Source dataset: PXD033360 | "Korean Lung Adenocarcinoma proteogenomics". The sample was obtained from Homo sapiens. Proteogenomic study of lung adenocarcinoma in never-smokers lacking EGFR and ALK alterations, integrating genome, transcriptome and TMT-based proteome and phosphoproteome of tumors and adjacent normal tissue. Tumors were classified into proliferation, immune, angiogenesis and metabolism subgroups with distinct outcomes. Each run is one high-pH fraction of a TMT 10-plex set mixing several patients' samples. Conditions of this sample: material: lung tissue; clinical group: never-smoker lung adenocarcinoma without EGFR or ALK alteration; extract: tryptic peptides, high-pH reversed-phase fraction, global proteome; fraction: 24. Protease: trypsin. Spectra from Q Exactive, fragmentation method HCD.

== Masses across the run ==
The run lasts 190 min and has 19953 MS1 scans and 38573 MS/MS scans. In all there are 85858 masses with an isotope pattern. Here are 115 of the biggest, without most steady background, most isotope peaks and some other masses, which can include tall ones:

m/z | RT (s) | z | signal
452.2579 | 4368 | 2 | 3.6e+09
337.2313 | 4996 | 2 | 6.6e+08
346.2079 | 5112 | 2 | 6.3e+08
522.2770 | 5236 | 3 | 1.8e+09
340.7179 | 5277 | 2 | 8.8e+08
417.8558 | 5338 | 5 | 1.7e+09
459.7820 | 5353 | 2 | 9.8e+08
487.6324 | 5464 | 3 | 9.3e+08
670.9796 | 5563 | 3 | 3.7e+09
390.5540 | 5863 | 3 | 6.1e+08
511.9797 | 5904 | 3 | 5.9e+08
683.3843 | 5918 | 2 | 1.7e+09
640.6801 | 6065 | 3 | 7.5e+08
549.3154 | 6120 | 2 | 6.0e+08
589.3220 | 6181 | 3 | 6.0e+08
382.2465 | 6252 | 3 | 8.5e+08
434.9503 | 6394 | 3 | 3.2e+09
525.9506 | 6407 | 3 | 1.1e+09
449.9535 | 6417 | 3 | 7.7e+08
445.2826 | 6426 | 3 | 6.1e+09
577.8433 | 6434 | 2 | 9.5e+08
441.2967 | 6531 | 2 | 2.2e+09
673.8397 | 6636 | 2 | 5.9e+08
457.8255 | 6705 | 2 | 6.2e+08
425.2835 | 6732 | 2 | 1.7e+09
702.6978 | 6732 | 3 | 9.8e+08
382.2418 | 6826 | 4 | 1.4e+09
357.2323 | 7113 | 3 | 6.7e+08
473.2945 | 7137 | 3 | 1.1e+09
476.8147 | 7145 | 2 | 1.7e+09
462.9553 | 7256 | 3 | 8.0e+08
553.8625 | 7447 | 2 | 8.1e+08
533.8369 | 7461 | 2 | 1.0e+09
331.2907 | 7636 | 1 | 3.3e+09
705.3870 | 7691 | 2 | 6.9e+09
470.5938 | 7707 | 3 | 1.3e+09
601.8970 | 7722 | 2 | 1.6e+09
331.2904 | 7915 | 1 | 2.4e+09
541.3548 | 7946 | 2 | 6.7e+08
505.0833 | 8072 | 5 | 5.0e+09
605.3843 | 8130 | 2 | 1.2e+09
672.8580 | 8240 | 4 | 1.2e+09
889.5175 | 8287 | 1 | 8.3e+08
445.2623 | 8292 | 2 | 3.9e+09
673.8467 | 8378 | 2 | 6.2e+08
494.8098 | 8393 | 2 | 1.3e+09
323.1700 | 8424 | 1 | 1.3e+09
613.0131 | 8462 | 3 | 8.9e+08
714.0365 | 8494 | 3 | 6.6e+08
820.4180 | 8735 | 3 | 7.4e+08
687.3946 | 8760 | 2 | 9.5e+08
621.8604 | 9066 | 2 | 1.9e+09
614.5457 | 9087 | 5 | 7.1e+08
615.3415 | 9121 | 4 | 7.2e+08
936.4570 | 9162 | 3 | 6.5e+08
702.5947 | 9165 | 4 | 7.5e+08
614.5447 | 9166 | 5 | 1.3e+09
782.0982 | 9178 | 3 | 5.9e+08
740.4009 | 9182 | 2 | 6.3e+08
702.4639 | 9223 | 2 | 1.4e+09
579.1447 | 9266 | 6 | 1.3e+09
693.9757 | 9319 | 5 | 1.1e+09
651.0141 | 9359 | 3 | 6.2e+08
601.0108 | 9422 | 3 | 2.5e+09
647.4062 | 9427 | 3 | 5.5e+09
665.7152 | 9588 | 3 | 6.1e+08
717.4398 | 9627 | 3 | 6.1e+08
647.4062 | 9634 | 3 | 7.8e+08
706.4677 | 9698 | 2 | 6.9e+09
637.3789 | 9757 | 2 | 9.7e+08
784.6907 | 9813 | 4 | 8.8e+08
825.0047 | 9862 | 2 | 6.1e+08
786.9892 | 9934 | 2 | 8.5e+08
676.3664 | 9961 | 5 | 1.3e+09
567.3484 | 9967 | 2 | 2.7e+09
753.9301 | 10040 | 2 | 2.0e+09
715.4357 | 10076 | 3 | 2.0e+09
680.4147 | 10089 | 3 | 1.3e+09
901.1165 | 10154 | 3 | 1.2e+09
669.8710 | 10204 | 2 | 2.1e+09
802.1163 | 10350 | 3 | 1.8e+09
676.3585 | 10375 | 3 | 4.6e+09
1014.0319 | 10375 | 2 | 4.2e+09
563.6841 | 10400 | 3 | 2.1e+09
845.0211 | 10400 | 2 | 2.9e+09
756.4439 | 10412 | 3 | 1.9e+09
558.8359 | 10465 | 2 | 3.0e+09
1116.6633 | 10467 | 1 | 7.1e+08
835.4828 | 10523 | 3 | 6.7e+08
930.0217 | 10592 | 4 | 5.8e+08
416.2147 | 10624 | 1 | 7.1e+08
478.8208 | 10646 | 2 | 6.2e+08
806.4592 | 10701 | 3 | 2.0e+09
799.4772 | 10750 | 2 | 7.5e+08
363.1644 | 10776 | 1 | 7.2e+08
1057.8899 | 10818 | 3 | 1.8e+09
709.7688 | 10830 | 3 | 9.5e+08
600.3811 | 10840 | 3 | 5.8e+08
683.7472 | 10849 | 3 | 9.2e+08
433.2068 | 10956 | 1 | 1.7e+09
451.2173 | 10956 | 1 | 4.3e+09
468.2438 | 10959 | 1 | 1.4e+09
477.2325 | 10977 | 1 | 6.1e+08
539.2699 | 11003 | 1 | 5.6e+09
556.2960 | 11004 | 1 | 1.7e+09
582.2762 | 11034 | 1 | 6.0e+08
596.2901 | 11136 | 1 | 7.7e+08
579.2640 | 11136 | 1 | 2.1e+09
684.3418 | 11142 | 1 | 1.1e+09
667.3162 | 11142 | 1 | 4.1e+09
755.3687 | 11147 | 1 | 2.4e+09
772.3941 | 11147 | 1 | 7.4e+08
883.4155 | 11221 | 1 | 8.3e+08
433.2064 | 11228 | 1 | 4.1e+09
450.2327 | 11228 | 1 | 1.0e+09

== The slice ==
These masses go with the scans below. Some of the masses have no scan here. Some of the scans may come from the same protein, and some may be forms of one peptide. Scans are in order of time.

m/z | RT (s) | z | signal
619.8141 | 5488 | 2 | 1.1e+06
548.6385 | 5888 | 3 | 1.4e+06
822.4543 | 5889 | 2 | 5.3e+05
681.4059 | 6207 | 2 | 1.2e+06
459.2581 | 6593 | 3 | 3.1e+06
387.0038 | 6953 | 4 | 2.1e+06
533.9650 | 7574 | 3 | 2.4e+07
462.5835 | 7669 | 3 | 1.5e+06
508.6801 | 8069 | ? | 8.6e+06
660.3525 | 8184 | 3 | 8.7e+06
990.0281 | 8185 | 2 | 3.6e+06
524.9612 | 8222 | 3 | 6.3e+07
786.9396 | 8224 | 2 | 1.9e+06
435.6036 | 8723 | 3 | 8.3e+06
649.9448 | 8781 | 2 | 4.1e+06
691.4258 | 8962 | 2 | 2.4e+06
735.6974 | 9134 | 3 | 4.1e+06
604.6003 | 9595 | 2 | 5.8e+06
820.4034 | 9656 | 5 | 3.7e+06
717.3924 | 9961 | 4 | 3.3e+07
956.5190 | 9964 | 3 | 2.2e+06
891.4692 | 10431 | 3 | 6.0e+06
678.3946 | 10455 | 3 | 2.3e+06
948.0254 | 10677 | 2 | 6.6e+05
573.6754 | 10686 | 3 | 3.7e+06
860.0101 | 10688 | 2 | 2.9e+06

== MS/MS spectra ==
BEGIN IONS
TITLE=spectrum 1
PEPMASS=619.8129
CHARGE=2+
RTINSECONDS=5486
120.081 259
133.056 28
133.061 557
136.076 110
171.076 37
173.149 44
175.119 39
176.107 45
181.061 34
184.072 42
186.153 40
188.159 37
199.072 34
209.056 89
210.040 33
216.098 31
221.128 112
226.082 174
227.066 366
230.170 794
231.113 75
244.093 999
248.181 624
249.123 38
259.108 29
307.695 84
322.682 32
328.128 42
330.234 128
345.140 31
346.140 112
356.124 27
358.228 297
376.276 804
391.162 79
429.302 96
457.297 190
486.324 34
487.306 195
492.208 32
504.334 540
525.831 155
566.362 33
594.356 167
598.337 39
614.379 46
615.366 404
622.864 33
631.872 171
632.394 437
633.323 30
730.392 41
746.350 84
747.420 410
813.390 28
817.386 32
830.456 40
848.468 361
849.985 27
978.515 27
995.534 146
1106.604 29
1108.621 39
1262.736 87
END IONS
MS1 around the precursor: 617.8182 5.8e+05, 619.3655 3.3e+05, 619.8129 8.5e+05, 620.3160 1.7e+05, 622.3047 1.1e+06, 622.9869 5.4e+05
Ranked matches:
1) DQFTDQQK[TMT6plex]: 99%
Labelled peaks: b2 at 244.093, y1 at 376.276, tag ion at 230.170, y2 at 504.334, y3 at 632.394, y4 at 747.420, y3-NH3 at 615.366, b2-NH3 at 227.066, y5 at 848.468, imm F at 120.081, y2-NH3 at 487.306, b2-H2O at 226.082, y6 at 995.534, int FT-CO at 221.128, b3 at 391.162, int FT-H2O at 231.113, y3-H2O at 614.379, y4-NH3 at 730.392, y5-H2O at 830.456, int FT at 249.123, y2-H2O at 486.324, b4 at 492.208, int TDQ at 345.140, a2 at 216.098, y6-NH3 at 978.515

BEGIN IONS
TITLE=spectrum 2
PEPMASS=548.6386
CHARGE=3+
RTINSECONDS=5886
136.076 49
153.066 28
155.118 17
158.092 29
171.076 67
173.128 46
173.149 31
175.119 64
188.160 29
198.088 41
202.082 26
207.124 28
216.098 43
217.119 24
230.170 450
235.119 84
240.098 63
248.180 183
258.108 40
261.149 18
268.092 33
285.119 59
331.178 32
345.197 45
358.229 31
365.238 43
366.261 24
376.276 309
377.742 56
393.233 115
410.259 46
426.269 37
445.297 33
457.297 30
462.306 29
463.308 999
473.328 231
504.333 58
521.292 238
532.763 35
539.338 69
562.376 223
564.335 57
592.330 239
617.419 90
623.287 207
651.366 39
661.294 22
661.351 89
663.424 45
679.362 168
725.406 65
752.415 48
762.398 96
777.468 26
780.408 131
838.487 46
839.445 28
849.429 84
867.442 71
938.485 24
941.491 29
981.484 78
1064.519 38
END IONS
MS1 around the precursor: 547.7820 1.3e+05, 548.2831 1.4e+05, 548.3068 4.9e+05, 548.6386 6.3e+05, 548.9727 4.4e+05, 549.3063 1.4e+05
Ranked matches:
1) [TMT6plex]-YQASTSNTVSK[TMT6plex]: 99%
Labelled peaks: y2 at 463.308, tag ion at 230.170, y1 at 376.276, b3 at 592.330, b2 at 521.292, y3 at 562.376, b4 at 679.362, b5 at 780.408, b1 at 393.233, b5-H2O at 762.398, b4-H2O at 661.351, b6-H2O at 849.429, b7 at 981.484, b6 at 867.442, a3 at 564.335, imm Y at 136.076, a5 at 752.415, y4 at 663.424, a1 at 365.238, int NT at 216.098, int NT-H2O at 198.088, a4 at 651.366, b8-H2O at 1064.519, y2-H2O at 445.297, a6 at 839.445, int SN at 202.082, y5 at 777.468

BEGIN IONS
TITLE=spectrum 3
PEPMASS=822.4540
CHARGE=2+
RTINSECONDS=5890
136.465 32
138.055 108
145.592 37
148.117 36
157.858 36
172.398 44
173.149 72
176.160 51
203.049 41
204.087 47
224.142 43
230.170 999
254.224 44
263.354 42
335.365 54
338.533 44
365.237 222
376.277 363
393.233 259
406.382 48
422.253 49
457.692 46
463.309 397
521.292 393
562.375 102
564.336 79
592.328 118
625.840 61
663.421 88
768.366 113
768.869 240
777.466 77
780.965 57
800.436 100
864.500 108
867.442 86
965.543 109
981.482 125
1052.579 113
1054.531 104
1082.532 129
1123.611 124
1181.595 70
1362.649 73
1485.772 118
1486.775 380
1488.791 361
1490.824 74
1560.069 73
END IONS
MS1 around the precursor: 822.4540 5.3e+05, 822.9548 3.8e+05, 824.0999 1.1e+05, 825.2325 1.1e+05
The same neutral mass as scan 2, at another charge and at about the same time. Recurring here: that scan's b3, b6, b7, y1, y2, y3, y4 and y5.
Ranked matches:
1) [TMT6plex]-YQASTSNTVSK[TMT6plex]: 99%
Labelled peaks: tag ion at 230.170, y2 at 463.309, b2 at 521.292, y1 at 376.277, b1 at 393.233, a1 at 365.237, b8 at 1082.532, b7 at 981.482, y9 at 1123.611, b3 at 592.328, y8 at 1052.579, y7 at 965.543, y6 at 864.500, a8 at 1054.531, y3 at 562.375, y4 at 663.421, b6 at 867.442, a3 at 564.336, y5 at 777.466, b9 at 1181.595

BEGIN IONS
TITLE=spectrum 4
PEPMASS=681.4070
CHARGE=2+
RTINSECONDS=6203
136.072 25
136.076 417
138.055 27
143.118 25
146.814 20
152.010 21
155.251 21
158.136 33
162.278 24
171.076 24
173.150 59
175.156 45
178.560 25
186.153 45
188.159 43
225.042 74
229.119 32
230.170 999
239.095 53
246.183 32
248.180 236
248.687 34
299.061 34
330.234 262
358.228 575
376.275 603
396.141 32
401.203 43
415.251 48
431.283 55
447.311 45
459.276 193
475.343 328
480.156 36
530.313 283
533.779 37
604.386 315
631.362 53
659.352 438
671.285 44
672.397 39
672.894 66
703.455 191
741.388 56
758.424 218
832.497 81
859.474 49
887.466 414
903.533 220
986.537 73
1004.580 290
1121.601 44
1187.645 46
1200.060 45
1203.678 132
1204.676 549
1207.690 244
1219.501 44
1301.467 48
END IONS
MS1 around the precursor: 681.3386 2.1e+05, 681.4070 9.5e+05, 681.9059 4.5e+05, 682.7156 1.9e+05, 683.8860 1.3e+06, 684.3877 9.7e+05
Ranked matches:
1) [TMT6plex]-QTAEVEVK[TMT6plex]: 99%
Labelled peaks: tag ion at 230.170, y1 at 376.275, b1 at 358.228, b4 at 659.352, b6 at 887.466, y2 at 475.343, y3 at 604.386, y7 at 1004.580, b3 at 530.313, a1 at 330.234, y6 at 903.533, b5 at 758.424, b2 at 459.276, y4 at 703.455, y5 at 832.497, b7 at 986.537, precursor-NH3^2+ at 672.894, a2 at 431.283, a4 at 631.362, a6 at 859.474, int TAEV at 401.203, precursor-H2O^2+ at 672.397, int EV at 229.119

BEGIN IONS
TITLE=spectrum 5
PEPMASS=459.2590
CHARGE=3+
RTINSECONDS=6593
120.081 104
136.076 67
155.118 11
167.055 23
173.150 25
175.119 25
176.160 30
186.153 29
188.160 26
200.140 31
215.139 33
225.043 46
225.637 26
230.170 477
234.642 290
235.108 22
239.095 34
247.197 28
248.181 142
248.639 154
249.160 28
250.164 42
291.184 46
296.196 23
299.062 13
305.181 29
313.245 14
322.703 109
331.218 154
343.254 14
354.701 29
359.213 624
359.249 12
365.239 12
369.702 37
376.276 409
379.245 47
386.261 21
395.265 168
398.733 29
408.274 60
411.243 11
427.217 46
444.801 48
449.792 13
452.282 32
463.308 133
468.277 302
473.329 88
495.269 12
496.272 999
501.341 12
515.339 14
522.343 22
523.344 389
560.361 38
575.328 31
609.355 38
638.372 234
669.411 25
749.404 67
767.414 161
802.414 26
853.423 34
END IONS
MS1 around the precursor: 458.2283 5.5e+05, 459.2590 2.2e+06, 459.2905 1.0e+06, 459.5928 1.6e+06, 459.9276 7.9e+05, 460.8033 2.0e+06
Ranked matches:
1) [TMT6plex]-EHIEDFK[TMT6plex]: 99%
Labelled peaks: b2 at 496.272, b1 at 359.213, tag ion at 230.170, y1 at 376.276, y2 at 523.344, a2 at 468.277, y3 at 638.372, y4 at 767.414, a1 at 331.218, b2^2+ at 248.639, imm F at 120.081, y4-H2O at 749.404, b5^2+ at 427.217, b3 at 609.355, b4^2+ at 369.702, b5 at 853.423, b3^2+ at 305.181, y1-NH3 at 359.249

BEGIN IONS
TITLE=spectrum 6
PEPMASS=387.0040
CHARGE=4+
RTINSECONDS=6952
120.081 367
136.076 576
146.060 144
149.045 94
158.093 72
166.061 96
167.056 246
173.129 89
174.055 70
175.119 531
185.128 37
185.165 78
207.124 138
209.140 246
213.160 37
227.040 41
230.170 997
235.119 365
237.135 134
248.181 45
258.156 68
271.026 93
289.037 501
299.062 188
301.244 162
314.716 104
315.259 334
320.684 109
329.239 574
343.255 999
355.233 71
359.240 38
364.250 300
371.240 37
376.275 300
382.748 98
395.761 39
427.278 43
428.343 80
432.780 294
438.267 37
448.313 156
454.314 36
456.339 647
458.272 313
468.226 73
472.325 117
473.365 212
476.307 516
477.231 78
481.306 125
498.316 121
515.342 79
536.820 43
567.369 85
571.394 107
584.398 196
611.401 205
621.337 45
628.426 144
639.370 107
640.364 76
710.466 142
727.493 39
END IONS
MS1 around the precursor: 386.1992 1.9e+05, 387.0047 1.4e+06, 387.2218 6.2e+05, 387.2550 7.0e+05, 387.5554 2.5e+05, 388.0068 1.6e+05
Ranked matches:
1) [TMT6plex]-ILQPHVIALRR: 99%
Labelled peaks: b1 at 343.255, tag ion at 230.170, b2 at 456.339, y1 at 175.119, a1 at 315.259, y6^2+ at 364.250, y7^2+ at 432.780, y5-NH3 at 611.401, b3 at 584.398, y5 at 628.426, y6-NH3 at 710.466, y8^2+ at 481.306, y4-NH3 at 498.316, y5^2+ at 314.716, precursor-NH3^4+ at 382.748, b3-NH3 at 567.369, a2 at 428.343, y4 at 515.342, y1-NH3 at 158.093, y3-NH3 at 427.278, y9-NH3^2+ at 536.820, y6 at 727.493, int IALR at 454.314

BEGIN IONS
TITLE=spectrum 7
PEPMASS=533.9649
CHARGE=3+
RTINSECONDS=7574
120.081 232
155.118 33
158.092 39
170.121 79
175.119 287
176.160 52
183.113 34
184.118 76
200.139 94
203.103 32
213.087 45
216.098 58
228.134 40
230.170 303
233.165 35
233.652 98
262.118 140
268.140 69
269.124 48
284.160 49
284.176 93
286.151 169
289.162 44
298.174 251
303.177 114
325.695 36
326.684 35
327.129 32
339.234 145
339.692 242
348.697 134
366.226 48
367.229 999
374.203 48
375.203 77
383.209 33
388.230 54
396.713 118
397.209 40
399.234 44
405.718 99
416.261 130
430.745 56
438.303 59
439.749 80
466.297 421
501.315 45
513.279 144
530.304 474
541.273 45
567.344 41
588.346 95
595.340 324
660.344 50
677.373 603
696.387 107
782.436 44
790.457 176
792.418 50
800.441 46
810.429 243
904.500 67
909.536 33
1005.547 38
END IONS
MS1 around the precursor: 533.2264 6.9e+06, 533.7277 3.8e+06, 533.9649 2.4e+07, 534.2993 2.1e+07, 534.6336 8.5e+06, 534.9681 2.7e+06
Ranked matches:
1) [TMT6plex]-HVETNLFNIQR: 99%
Labelled peaks: b1 at 367.229, y5 at 677.373, y4 at 530.304, b2 at 466.297, b3 at 595.340, tag ion at 230.170, y1 at 175.119, b3^2+ at 298.174, b5 at 810.429, b4-H2O^2+ at 339.692, imm F at 120.081, y6 at 790.457, y2-NH3 at 286.151, a1 at 339.234, y4-NH3 at 513.279, int FN at 262.118, b4^2+ at 348.697, y3 at 416.261, b5-H2O^2+ at 396.713, y2 at 303.177, b4 at 696.387, b5^2+ at 405.718, b2^2+ at 233.652, int NL-CO at 200.139, int NLF at 375.203, b1^2+ at 184.118, y7 at 904.500, a2 at 438.303, int TN at 216.098, y5-NH3 at 660.344, b5-H2O at 792.418, precursor^2+ at 800.441, y3-NH3 at 399.234, a5 at 782.436, a3 at 567.344, b5-NH3^2+ at 397.209, int NL at 228.134, y1-NH3 at 158.092, y8 at 1005.547

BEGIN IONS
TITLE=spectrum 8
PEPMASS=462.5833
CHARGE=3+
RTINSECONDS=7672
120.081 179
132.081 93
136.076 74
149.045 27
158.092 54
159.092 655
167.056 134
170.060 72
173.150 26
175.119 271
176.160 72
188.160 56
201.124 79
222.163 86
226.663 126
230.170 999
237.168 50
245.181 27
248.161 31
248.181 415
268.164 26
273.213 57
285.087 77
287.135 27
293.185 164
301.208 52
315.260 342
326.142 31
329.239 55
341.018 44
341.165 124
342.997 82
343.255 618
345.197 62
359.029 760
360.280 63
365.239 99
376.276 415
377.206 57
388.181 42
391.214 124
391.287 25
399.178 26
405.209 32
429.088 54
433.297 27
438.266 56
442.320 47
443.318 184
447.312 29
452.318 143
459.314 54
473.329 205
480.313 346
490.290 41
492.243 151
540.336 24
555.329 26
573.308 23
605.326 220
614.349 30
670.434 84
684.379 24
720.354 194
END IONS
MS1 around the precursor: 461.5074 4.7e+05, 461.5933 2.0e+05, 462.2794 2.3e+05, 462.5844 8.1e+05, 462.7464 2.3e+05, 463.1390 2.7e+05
Ranked matches:
1) [TMT6plex]-IHWDLSTER: 99%
Labelled peaks: tag ion at 230.170, imm W at 159.092, b1 at 343.255, b2 at 480.313, a1 at 315.260, y1 at 175.119, y5 at 605.326, y6 at 720.354, y4 at 492.243, a2 at 452.318, b4^2+ at 391.214, y1-NH3 at 158.092, y3-NH3 at 388.181, y3 at 405.209, y2-NH3 at 287.135

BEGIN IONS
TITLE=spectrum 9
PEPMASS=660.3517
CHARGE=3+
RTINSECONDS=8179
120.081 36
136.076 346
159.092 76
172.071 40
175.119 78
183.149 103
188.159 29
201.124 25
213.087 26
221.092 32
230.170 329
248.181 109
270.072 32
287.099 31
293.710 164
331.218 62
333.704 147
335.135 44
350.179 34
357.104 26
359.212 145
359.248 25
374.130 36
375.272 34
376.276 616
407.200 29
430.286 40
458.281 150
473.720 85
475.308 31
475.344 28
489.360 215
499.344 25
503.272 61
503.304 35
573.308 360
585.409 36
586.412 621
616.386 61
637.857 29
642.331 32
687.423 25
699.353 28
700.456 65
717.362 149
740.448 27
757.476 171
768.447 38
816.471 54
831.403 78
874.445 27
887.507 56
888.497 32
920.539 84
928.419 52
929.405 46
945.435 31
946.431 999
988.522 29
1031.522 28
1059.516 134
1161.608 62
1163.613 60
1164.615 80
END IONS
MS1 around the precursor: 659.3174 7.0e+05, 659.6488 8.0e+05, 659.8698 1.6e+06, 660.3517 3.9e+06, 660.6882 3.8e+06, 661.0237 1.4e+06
Ranked matches:
1) [TMT6plex]-EVDSGNDIYGNPIK[TMT6plex]: 99%
Labelled peaks: b7 at 946.431, y3 at 586.412, y1 at 376.276, b3 at 573.308, imm Y at 136.076, tag ion at 230.170, y2 at 489.360, y5 at 757.476, y3^2+ at 293.710, b2 at 458.281, b5 at 717.362, b1 at 359.212, b8 at 1059.516, y6 at 920.539, b6 at 831.403, y4 at 700.456, a1 at 331.218, b7-H2O at 928.419, b7-NH3 at 929.405, int YGN at 335.135, a2 at 430.286, int GN at 172.071, int DSGN at 374.130, int YG at 221.092, b4-H2O at 642.331, int GND at 287.099, b5-H2O at 699.353, a8 at 1031.522, y5-NH3 at 740.448, y1-NH3 at 359.248

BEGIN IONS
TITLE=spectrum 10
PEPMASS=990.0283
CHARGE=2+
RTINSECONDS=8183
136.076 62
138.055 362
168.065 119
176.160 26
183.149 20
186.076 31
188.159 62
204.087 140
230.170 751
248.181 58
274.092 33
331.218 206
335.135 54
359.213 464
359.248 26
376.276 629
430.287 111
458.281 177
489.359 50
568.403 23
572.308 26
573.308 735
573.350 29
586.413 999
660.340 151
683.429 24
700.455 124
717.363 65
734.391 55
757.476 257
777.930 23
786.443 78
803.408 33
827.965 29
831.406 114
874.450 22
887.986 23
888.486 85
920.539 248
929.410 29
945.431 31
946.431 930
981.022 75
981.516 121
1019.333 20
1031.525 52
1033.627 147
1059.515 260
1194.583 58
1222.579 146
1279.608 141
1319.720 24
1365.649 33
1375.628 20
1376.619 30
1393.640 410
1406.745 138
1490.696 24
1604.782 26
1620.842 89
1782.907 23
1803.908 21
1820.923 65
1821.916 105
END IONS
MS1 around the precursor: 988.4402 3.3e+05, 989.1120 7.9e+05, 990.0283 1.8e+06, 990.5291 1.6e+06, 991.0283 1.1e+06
The same neutral mass as scan 9, in a different charge state and at about the same time. The peaks in common include that scan's b7, b8, y1, y2, y3, y4, y5 and y6.
Ranked matches:
1) [TMT6plex]-EVDSGNDIYGNPIK[TMT6plex]: 99%
Labelled peaks: y3 at 586.413, b7 at 946.431, tag ion at 230.170, b3 at 573.308, y1 at 376.276, b1 at 359.213, b11 at 1393.640, b8 at 1059.515, y5 at 757.476, y6 at 920.539, a1 at 331.218, b2 at 458.281, b4 at 660.340, y7 at 1033.627, b9 at 1222.579, b10 at 1279.608, y11 at 1406.745, y4 at 700.455, precursor-NH3^2+ at 981.516, b6 at 831.406, a2 at 430.287, y13 at 1620.842, precursor-H2O^2+ at 981.022, b5 at 717.363, imm Y at 136.076, a9 at 1194.583, int YGN at 335.135, a8 at 1031.525, y2 at 489.359, a6 at 803.408, a11 at 1365.649, b11-NH3 at 1376.619, b7-NH3 at 929.410, y1-NH3 at 359.248, b12 at 1490.696, y10 at 1319.720, y4-NH3 at 683.429, y3-H2O at 568.403, b11-H2O at 1375.628

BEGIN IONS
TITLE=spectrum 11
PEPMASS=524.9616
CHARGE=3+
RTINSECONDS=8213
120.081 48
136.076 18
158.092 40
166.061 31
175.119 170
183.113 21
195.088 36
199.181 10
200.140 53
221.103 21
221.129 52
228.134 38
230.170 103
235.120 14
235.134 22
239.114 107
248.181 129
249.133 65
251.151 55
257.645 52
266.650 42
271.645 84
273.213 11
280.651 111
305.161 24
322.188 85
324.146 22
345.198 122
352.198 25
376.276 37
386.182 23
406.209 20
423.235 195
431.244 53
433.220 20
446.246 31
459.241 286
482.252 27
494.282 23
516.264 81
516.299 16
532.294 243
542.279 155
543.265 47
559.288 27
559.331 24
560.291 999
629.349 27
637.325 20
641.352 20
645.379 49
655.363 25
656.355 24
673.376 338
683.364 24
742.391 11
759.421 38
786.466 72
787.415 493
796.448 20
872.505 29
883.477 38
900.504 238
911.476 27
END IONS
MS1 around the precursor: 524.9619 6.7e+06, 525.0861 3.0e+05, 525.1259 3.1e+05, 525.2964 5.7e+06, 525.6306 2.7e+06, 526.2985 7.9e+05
Ranked matches:
1) [TMT6plex]-DNTINLIHTFR: 99%
Labelled peaks: b3 at 560.291, b5 at 787.415, b4 at 673.376, b2 at 459.241, a3 at 532.294, b6 at 900.504, y3 at 423.235, y1 at 175.119, b3-H2O at 542.279, b1 at 345.198, y4^2+ at 280.651, int HT at 239.114, tag ion at 230.170, y2 at 322.188, y4-H2O^2+ at 271.645, y6 at 786.466, int IH at 251.151, a2 at 431.244, int IN-CO at 200.140, a4 at 645.379, imm F at 120.081, b3-NH3 at 543.265, y1-NH3 at 158.092, int IN at 228.134, a5 at 759.421, b6-NH3 at 883.477, a6 at 872.505, b4-H2O at 655.363, int IHT at 352.198, y2-NH3 at 305.161, int HTF at 386.182, int HT-H2O at 221.103, y3-NH3 at 406.209

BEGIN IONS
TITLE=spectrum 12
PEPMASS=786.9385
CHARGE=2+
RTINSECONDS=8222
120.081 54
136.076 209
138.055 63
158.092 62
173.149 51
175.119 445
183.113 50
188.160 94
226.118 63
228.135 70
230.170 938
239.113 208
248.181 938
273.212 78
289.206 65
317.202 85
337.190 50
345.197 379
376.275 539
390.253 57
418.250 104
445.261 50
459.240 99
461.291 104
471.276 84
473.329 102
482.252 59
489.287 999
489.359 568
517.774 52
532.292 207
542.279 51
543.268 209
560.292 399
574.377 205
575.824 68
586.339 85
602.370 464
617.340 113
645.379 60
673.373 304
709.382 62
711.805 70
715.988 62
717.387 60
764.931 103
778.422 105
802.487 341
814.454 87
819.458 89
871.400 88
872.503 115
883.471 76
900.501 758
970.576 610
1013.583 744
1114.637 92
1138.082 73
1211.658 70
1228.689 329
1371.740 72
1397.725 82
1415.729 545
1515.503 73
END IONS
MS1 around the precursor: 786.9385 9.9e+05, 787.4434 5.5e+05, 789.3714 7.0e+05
The same neutral mass as scan 11, in a different charge state and at about the same time. Shared peaks include that scan's b1, b2, b3, b4, b6 and y1.
Ranked matches:
1) [TMT6plex]-DNTINLIHTFR: 99%
Labelled peaks: tag ion at 230.170, b6 at 900.501, b7 at 1013.583, y1 at 175.119, b3 at 560.292, b1 at 345.197, y10 at 1228.689, b4 at 673.373, a3 at 532.292, a6 at 872.503, b9-H2O^2+ at 617.340, precursor-NH3^2+ at 778.422, b2 at 459.240, y9 at 1114.637, a1 at 317.202, b6-NH3 at 883.471, y10-NH3 at 1211.658, b8^2+ at 575.824, y1-NH3 at 158.092, a4 at 645.379, imm F at 120.081, b3-H2O at 542.279, y5^2+ at 337.190

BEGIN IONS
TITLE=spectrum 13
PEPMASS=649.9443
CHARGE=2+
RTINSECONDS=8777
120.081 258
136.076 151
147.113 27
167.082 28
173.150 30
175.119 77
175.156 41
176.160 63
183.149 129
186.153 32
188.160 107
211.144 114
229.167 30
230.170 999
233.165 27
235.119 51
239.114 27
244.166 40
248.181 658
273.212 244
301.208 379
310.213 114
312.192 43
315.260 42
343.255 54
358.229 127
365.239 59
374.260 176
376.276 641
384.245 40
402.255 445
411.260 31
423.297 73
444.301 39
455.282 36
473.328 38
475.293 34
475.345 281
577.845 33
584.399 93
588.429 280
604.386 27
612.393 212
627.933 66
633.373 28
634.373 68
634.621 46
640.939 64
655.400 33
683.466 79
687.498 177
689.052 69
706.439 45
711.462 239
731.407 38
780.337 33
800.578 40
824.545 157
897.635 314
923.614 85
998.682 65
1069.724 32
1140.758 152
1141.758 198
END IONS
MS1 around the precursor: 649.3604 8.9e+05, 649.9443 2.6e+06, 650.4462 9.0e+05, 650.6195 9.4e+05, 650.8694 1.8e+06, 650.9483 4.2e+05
Ranked matches:
1) [TMT6plex]-ATPIVLVK[TMT6plex]: 99%
Labelled peaks: tag ion at 230.170, y1 at 376.276, b2 at 402.255, b1 at 301.208, y6 at 897.635, y2 at 475.345, y3 at 588.429, a1 at 273.212, b5 at 711.462, b4 at 612.393, y4 at 687.498, a2 at 374.260, b6 at 824.545, int PI-CO at 183.149, int PI at 211.144, int PIV at 310.213, a4 at 584.399, b7 at 923.614, a5 at 683.466, int PIVL at 423.297, y7 at 998.682, precursor-H2O^2+ at 640.939, int TPI at 312.192, y5 at 800.578, b2-H2O at 384.245, int TPIV at 411.260

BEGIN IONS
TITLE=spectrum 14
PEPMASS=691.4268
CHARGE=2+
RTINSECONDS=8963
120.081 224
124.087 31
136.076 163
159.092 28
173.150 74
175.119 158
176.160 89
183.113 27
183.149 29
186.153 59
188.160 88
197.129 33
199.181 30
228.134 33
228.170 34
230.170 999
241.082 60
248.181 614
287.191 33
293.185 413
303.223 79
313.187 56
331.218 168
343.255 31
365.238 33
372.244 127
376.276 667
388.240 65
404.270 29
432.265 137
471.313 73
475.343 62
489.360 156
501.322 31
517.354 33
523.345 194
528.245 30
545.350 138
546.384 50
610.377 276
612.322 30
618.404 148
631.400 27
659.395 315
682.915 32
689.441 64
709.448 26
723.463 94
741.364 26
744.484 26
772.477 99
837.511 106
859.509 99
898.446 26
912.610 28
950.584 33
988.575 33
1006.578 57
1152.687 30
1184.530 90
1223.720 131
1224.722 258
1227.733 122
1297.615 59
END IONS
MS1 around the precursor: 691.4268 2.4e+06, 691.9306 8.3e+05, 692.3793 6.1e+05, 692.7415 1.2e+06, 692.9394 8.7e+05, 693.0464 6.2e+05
Ranked matches:
1) [TMT6plex]-TTLNISFK[TMT6plex]: 99%
Labelled peaks: tag ion at 230.170, y1 at 376.276, b4 at 659.395, y3 at 610.377, imm F at 120.081, y2 at 523.345, b1 at 331.218, b3 at 545.350, b2 at 432.265, y5 at 837.511, b6 at 859.509, b5 at 772.477, y4 at 723.463, a1 at 303.223, b7 at 1006.578, a3 at 517.354, y6 at 950.584, b7-H2O at 988.575, precursor-NH3^2+ at 682.915, a2 at 404.270, a4 at 631.400, a5 at 744.484

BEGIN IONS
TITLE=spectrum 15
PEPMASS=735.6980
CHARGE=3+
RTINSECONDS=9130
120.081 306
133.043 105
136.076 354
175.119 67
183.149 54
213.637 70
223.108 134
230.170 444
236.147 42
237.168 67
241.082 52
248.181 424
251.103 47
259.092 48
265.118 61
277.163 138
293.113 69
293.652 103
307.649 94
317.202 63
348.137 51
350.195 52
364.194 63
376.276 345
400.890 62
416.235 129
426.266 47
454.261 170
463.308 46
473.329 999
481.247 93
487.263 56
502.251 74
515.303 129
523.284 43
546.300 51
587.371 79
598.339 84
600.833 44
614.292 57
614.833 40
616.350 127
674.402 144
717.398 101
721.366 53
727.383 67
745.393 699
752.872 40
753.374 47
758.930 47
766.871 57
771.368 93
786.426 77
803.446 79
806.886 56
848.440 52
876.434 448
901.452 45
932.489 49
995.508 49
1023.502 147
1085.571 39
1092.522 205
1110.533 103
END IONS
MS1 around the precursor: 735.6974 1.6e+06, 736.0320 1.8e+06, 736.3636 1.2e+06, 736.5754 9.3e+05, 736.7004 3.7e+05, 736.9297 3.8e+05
Ranked matches:
1) [TMT6plex]-GEVTEMFSYEESNPK[TMT6plex]: 99%
Labelled peaks: y2 at 473.329, b5 at 745.393, b6 at 876.434, tag ion at 230.170, imm Y at 136.076, y1 at 376.276, imm F at 120.081, b8-H2O at 1092.522, b7 at 1023.502, y4 at 674.402, int SY-CO at 223.108, b2 at 416.235, b3 at 515.303, b4 at 616.350, b8 at 1110.533, a5 at 717.398, b4-H2O at 598.339, y5 at 803.446, y3 at 587.371, y5-NH3 at 786.426, int YE at 293.113, b5-H2O at 727.383, y2^2+ at 237.168, int YE-CO at 265.118, a6 at 848.440, int EE-H2O at 241.082, y6 at 932.489, a7 at 995.508, int EE at 259.092, int SY at 251.103

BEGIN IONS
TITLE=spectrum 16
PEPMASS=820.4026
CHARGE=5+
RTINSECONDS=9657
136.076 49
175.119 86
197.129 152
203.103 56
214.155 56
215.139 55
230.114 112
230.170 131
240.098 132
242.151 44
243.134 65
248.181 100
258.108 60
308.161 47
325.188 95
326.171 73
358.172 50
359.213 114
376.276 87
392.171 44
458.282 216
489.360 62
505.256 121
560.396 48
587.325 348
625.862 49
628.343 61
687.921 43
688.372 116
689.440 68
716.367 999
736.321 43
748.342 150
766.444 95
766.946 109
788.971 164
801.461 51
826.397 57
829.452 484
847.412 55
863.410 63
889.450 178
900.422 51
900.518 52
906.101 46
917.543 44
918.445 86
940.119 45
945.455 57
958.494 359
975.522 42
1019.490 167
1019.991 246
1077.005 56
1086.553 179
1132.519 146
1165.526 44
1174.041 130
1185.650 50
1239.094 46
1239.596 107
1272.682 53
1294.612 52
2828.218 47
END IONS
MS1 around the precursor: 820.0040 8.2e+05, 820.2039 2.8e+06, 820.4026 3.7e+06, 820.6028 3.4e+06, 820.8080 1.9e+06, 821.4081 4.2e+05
Ranked matches:
1) [TMT6plex]-EVEELEQLTQQLM[Oxidation]QDMEHPQRQNVAVNELC[Carbamidomethyl]GR with an M+1 precursor: 95%
Labelled peaks: b4 at 716.367, b5 at 829.452, b6 at 958.494, b3 at 587.325, y17^2+ M+1 at 1019.991, b2 at 458.282, b7 at 1086.553, y15^2+ at 889.450, y17^2+ at 1019.490, int LT-H2O at 197.129, y6 at 748.342, y19-NH3^2+ at 1132.519, int EQ-H2O at 240.098, tag ion at 230.170, y4 at 505.256, a4 at 688.372, b1 at 359.213, int TQ at 230.114, y1 at 175.119, y8 at 918.445, int EL at 243.134, int EQ at 258.108, y16-NH3^2+ at 945.455, y18^2+ at 1077.005, int QL-CO at 214.155, y7 at 847.412, int LT at 215.139, a5 at 801.461, int TQQ at 358.172, y3 at 392.171, int QL at 242.151

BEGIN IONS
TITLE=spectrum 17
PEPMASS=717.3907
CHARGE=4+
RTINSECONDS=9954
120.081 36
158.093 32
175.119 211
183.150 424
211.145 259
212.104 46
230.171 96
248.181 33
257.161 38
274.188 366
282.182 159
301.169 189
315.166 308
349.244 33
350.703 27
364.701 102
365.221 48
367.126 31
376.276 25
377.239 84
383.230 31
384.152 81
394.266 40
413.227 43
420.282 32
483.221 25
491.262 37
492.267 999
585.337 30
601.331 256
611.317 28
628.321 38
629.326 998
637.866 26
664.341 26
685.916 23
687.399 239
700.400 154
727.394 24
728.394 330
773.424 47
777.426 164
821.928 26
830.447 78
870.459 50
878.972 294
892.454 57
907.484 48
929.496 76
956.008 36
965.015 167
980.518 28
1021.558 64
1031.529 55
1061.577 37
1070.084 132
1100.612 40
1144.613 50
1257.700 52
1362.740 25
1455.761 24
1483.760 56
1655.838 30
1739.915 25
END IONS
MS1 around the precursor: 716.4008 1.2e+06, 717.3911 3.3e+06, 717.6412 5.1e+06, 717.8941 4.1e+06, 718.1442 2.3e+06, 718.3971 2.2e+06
Ranked matches:
1) [TMT6plex]-FDHVPLATPNGDVLIRDLNFEVR: 99%
Labelled peaks: b2 at 492.267, b3 at 629.326, int PL-CO at 183.150, y2 at 274.188, b4 at 728.394, b3^2+ at 315.166, y15^2+ at 878.972, int PL at 211.145, a3 at 601.331, y11^2+ at 687.399, y1 at 175.119, y17^2+ at 965.015, y6 at 777.426, int PLA at 282.182, a4 at 700.400, y19^2+ at 1070.084, b4^2+ at 364.701, tag ion at 230.171, b1 at 377.239, int PNGD at 384.152, y14^2+ at 830.447, y16^2+ at 929.496, y18^2+ at 1021.558, y7 at 892.454, y8-NH3 at 1031.529, y10-NH3 at 1257.700, y15-NH3^2+ at 870.459, y9-NH3 at 1144.613, y13^2+ at 773.424, int PN at 212.104, b5^2+ at 413.227, y2-NH3 at 257.161, y19-NH3^2+ at 1061.577, imm F at 120.081, y17-H2O^2+ at 956.008, a1 at 349.244, y1-NH3 at 158.093, int PLAT at 383.230, b3-H2O at 611.317, y14-NH3^2+ at 821.928, y5 at 664.341, y10^2+ at 637.866, y15-NH3 at 1739.915, int PNGDV at 483.221

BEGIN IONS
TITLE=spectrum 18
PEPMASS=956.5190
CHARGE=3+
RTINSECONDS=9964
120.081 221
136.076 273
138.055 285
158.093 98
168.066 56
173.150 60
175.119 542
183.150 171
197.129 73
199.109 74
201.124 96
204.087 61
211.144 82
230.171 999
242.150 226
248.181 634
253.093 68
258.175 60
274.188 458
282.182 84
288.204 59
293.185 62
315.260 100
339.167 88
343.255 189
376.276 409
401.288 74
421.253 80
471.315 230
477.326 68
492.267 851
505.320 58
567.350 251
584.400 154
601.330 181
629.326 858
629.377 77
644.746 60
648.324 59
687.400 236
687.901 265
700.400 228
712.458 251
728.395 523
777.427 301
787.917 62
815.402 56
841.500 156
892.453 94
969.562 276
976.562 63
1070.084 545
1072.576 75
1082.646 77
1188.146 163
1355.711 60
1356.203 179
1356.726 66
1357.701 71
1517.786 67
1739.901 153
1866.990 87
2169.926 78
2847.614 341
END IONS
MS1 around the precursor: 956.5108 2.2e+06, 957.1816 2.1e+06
Ranked matches:
1) [TMT6plex]-FDHVPLATPNGDVLIRDLNFEVR with an M+1 precursor: 90%
Labelled peaks: tag ion at 230.171, b3 at 629.326, b2 at 492.267, y19^2+ at 1070.084, y1 at 175.119, b4 at 728.395, y2 at 274.188, y6 at 777.427, y11^2+ M+1 at 687.901, y11^2+ at 687.400, a4 at 700.400, imm F at 120.081, a3 at 601.330, int PL-CO at 183.150, y21^2+ at 1188.146, y15-NH3 at 1739.901, y1-NH3 at 158.093, y7 at 892.453, int PLA at 282.182, int PL at 211.144, int TP at 199.109, int VP at 197.129, int DH at 253.093, b13-H2O^2+ at 787.917

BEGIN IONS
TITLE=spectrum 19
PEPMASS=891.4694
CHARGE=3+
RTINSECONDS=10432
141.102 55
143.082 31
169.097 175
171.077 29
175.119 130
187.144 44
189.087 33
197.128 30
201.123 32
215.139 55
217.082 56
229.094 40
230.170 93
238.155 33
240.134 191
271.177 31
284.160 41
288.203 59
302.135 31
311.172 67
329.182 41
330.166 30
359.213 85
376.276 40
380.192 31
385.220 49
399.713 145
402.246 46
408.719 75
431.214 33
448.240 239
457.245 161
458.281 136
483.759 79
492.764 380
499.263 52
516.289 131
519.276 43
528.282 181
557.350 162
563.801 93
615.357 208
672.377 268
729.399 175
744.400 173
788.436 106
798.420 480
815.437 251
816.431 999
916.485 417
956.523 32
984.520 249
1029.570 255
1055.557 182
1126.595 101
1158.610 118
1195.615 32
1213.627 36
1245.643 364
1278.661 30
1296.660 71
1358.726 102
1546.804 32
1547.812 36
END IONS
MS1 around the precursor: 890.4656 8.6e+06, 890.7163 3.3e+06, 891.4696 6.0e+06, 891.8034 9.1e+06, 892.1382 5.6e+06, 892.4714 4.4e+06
Ranked matches:
1) [TMT6plex]-EVVDGSPAAASTISEITAEVNNLR: 99%
Labelled peaks: b6 at 816.431, b6-H2O at 798.420, y8 at 916.485, y11 at 1245.643, b4 at 672.377, y9 at 1029.570, y7 at 815.437, b8 at 984.520, y5 at 615.357, int PAA at 240.134, b9 at 1055.557, b5 at 729.399, int PA at 169.097, y6 at 744.400, b3 at 557.350, y7-NH3^2+ at 399.713, b2 at 458.281, y4 at 516.289, y1 at 175.119, y10 at 1158.610, a6 at 788.436, y12 at 1358.726, b10 at 1126.595, tag ion at 230.170, b1 at 359.213, b12-H2O at 1296.660, int PAAA at 311.172, y2 at 288.203, int SE at 217.082, int PA-CO at 141.102, int TI at 215.139, y4-NH3 at 499.263, y3-NH3 at 385.220, y3 at 402.246, int TI-CO at 187.144, int NN at 229.094, b11 at 1213.627, y14 M+1 at 1547.812, int ST at 189.087, int TISE at 431.214, b11-H2O at 1195.615, a8 at 956.523, y14 at 1546.804, int IS at 201.123, int TAE at 302.135, y2-NH3 at 271.177, int AA at 143.082, int ISE at 330.166, int TI-H2O at 197.128, int ST-H2O at 171.077

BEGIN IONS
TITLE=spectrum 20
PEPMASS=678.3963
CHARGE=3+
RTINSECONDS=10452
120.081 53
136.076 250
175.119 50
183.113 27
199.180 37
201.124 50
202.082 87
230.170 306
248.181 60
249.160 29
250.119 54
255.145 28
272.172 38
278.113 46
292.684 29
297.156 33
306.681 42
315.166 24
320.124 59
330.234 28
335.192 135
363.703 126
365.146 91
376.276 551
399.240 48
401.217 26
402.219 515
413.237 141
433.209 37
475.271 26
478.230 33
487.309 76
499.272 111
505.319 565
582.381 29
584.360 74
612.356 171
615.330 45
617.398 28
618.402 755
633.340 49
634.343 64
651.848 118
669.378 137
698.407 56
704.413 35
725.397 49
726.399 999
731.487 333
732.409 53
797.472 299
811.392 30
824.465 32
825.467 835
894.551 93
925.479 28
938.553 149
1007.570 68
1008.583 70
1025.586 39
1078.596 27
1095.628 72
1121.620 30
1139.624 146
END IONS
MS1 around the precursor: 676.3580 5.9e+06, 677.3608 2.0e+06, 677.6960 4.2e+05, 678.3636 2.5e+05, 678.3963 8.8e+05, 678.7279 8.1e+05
Ranked matches:
1) [TMT6plex]-GDPLGGVISNYLLEK[TMT6plex]: 99%
Labelled peaks: b6 at 726.399, b7 at 825.467, y3 at 618.402, y2 at 505.319, y1 at 376.276, b2 at 402.219, y4 at 731.487, tag ion at 230.170, a7 at 797.472, imm Y at 136.076, b4 at 612.356, b8 at 938.553, b10 at 1139.624, b5 at 669.378, b3 at 499.272, y5 at 894.551, int SNY at 365.146, int SN at 202.082, y2-H2O at 487.309, a4 at 584.360, y7 at 1095.628, b9-H2O at 1007.570, a6 at 698.407, int NY-CO at 250.119, int IS at 201.124, int NY at 278.113, b9 at 1025.586, int ISN-H2O at 297.156, int ISNY at 478.230, b10-H2O at 1121.620, y7-NH3 at 1078.596, int IS-H2O at 183.113, int ISN at 315.166

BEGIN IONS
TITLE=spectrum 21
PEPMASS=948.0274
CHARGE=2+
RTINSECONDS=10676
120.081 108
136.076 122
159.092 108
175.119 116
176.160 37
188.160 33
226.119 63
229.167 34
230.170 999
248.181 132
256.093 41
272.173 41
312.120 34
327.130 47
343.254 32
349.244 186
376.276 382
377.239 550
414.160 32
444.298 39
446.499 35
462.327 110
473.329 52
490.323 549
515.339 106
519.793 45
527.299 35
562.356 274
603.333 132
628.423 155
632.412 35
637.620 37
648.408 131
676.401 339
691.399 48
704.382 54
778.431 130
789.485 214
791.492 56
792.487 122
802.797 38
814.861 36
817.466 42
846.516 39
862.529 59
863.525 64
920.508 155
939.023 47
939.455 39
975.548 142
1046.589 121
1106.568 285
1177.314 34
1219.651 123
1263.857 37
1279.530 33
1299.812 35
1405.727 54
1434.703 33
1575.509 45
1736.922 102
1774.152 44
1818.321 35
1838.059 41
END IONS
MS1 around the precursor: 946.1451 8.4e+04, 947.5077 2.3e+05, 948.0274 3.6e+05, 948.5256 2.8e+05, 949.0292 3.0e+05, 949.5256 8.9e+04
Ranked matches:
1) [TMT6plex]-FLWLGEAASEWK[TMT6plex]: 99%
Labelled peaks: tag ion at 230.170, b1 at 377.239, b2 at 490.323, y1 at 376.276, b3 at 676.401, y8 at 1106.568, y2 at 562.356, b4 at 789.485, a1 at 349.244, y6 at 920.508, b6 at 975.548, a3 at 648.408, y4 at 778.431, y9 at 1219.651, b7 at 1046.589, a2 at 462.327, imm F at 120.081, imm W at 159.092, y10 at 1405.727, y3 at 691.399, precursor-H2O^2+ at 939.023, b5 at 846.516

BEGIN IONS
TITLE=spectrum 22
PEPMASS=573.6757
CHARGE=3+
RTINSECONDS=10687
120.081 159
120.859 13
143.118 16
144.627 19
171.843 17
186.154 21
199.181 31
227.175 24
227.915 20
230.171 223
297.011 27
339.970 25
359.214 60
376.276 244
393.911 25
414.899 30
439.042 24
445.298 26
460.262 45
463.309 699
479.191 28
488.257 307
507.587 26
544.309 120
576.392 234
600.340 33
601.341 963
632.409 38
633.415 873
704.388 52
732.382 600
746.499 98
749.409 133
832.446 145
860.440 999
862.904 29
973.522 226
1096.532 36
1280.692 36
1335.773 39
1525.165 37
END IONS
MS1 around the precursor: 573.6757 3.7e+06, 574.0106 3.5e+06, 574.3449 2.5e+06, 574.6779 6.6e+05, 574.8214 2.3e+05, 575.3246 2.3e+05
Ranked matches:
1) [TMT6plex]-EELMQLLGLSK[TMT6plex]: 99%
Labelled peaks: b5 at 860.440, b3 at 601.341, y4 at 633.415, y2 at 463.309, b4 at 732.382, b2 at 488.257, y1 at 376.276, y3 at 576.392, b6 at 973.522, tag ion at 230.171, a5 at 832.446, y5 at 746.499, b1 at 359.214, a4 at 704.388, a2 at 460.262, int LL-CO at 199.181, y2-H2O at 445.298, int LL at 227.175

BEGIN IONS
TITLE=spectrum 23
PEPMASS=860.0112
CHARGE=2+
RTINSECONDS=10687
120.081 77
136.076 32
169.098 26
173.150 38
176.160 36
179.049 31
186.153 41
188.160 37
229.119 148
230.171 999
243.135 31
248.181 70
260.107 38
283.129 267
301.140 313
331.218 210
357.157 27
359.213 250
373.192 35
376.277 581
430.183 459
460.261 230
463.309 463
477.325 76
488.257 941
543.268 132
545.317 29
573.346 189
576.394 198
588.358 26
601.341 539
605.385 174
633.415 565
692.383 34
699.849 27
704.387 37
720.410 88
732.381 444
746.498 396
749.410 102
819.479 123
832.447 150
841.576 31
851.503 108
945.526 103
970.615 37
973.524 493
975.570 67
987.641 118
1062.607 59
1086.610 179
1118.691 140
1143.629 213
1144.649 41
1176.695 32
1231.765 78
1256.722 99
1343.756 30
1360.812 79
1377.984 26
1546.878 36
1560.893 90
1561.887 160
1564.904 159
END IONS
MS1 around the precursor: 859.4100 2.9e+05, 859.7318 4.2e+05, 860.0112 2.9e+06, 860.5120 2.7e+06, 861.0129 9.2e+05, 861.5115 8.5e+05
Same neutral mass as scan 22, at another charge and at about the same time. The peaks in common include scan 22's b3, b4, b6, y1, y2, y3, y4 and y5.
Ranked matches:
1) [TMT6plex]-EELMQLLGLSK[TMT6plex]: 99%
Labelled peaks: tag ion at 230.171, b2 at 488.257, y1 at 376.277, y4 at 633.415, b3 at 601.341, b6 at 973.524, y2 at 463.309, b4 at 732.381, y5 at 746.498, b1 at 359.213, a2 at 460.261, b8 at 1143.629, a1 at 331.218, y3 at 576.394, a3 at 573.346, b7 at 1086.610, y8 at 1118.691, y7 at 987.641, precursor-NH3^2+ at 851.503, a6 at 945.526, b9 at 1256.722, y10 at 1360.812, y9 at 1231.765, int MQ at 260.107, y7-NH3 at 970.615, a4 at 704.387, int LMQ at 373.192, int EL at 243.135, y6-H2O at 841.576, b10 at 1343.756

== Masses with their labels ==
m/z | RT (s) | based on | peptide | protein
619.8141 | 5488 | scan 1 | DQFTDQQK[TMT6plex] | MYO1B
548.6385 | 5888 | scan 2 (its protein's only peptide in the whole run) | [TMT6plex]-YQASTSNTVSK[TMT6plex] | CAVIN2 (rests on one peptide)
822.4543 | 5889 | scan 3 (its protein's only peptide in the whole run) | [TMT6plex]-YQASTSNTVSK[TMT6plex] | CAVIN2 (rests on one peptide)
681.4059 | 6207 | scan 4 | [TMT6plex]-QTAEVEVK[TMT6plex] | VPS13A
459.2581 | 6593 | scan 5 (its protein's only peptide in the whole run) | [TMT6plex]-EHIEDFK[TMT6plex] | ADNP (rests on one peptide)
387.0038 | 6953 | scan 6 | [TMT6plex]-ILQPHVIALRR | VPS13A
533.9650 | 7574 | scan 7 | [TMT6plex]-HVETNLFNIQR | VILL
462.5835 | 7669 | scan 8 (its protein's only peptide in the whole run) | [TMT6plex]-IHWDLSTER | ADCK1 (rests on one peptide)
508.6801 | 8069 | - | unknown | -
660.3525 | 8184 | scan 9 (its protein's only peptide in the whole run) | [TMT6plex]-EVDSGNDIYGNPIK[TMT6plex] | TIMP2 (rests on one peptide)
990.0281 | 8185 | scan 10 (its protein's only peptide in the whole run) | [TMT6plex]-EVDSGNDIYGNPIK[TMT6plex] | TIMP2 (rests on one peptide)
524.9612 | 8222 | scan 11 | [TMT6plex]-DNTINLIHTFR | ARPC2
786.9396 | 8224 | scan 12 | [TMT6plex]-DNTINLIHTFR | ARPC2
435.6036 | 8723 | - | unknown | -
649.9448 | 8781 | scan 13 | [TMT6plex]-ATPIVLVK[TMT6plex] | VILL
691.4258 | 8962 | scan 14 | [TMT6plex]-TTLNISFK[TMT6plex] | VPS13A
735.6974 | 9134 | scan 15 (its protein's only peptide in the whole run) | [TMT6plex]-GEVTEMFSYEESNPK[TMT6plex] | HM13 (rests on one peptide)
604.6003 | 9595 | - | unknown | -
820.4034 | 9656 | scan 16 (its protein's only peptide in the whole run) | [TMT6plex]-EVEELEQLTQQLM[Oxidation]QDMEHPQRQNVAVNELC[Carbamidomethyl]GR with an M+1 precursor | ZYX (rests on one peptide)
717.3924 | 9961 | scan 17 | [TMT6plex]-FDHVPLATPNGDVLIRDLNFEVR | ABCD3
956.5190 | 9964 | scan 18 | [TMT6plex]-FDHVPLATPNGDVLIRDLNFEVR with an M+1 precursor | ABCD3
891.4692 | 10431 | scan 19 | [TMT6plex]-EVVDGSPAAASTISEITAEVNNLR | VILL
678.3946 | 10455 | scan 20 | [TMT6plex]-GDPLGGVISNYLLEK[TMT6plex] | MYO1B
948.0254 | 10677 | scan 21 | [TMT6plex]-FLWLGEAASEWK[TMT6plex] | VILL
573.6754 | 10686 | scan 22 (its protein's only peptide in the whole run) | [TMT6plex]-EELMQLLGLSK[TMT6plex] | TRMT5 (rests on one peptide)
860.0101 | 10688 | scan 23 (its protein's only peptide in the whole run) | [TMT6plex]-EELMQLLGLSK[TMT6plex] | TRMT5 (rests on one peptide)

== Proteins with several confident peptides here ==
- Scans 1 and 20: 2 peptides of Unconventional myosin-Ib (MYO1B, O43795). These scans cover residues 178-192 and 928-935 of its 1136 residues.
- Scans 4, 6 and 14: 3 peptides of Intermembrane lipid transfer protein VPS13A (VPS13A, Q96RL7). These scans cover residues 403-410, 1392-1399 and 2614-2624 of its 3174 residues.
- Scans 7, 13, 19 and 21: 4 peptides of Villin-like protein (VILL, O15195). These scans cover residues 126-136, 652-663, 683-690 and 718-741 of its 856 residues.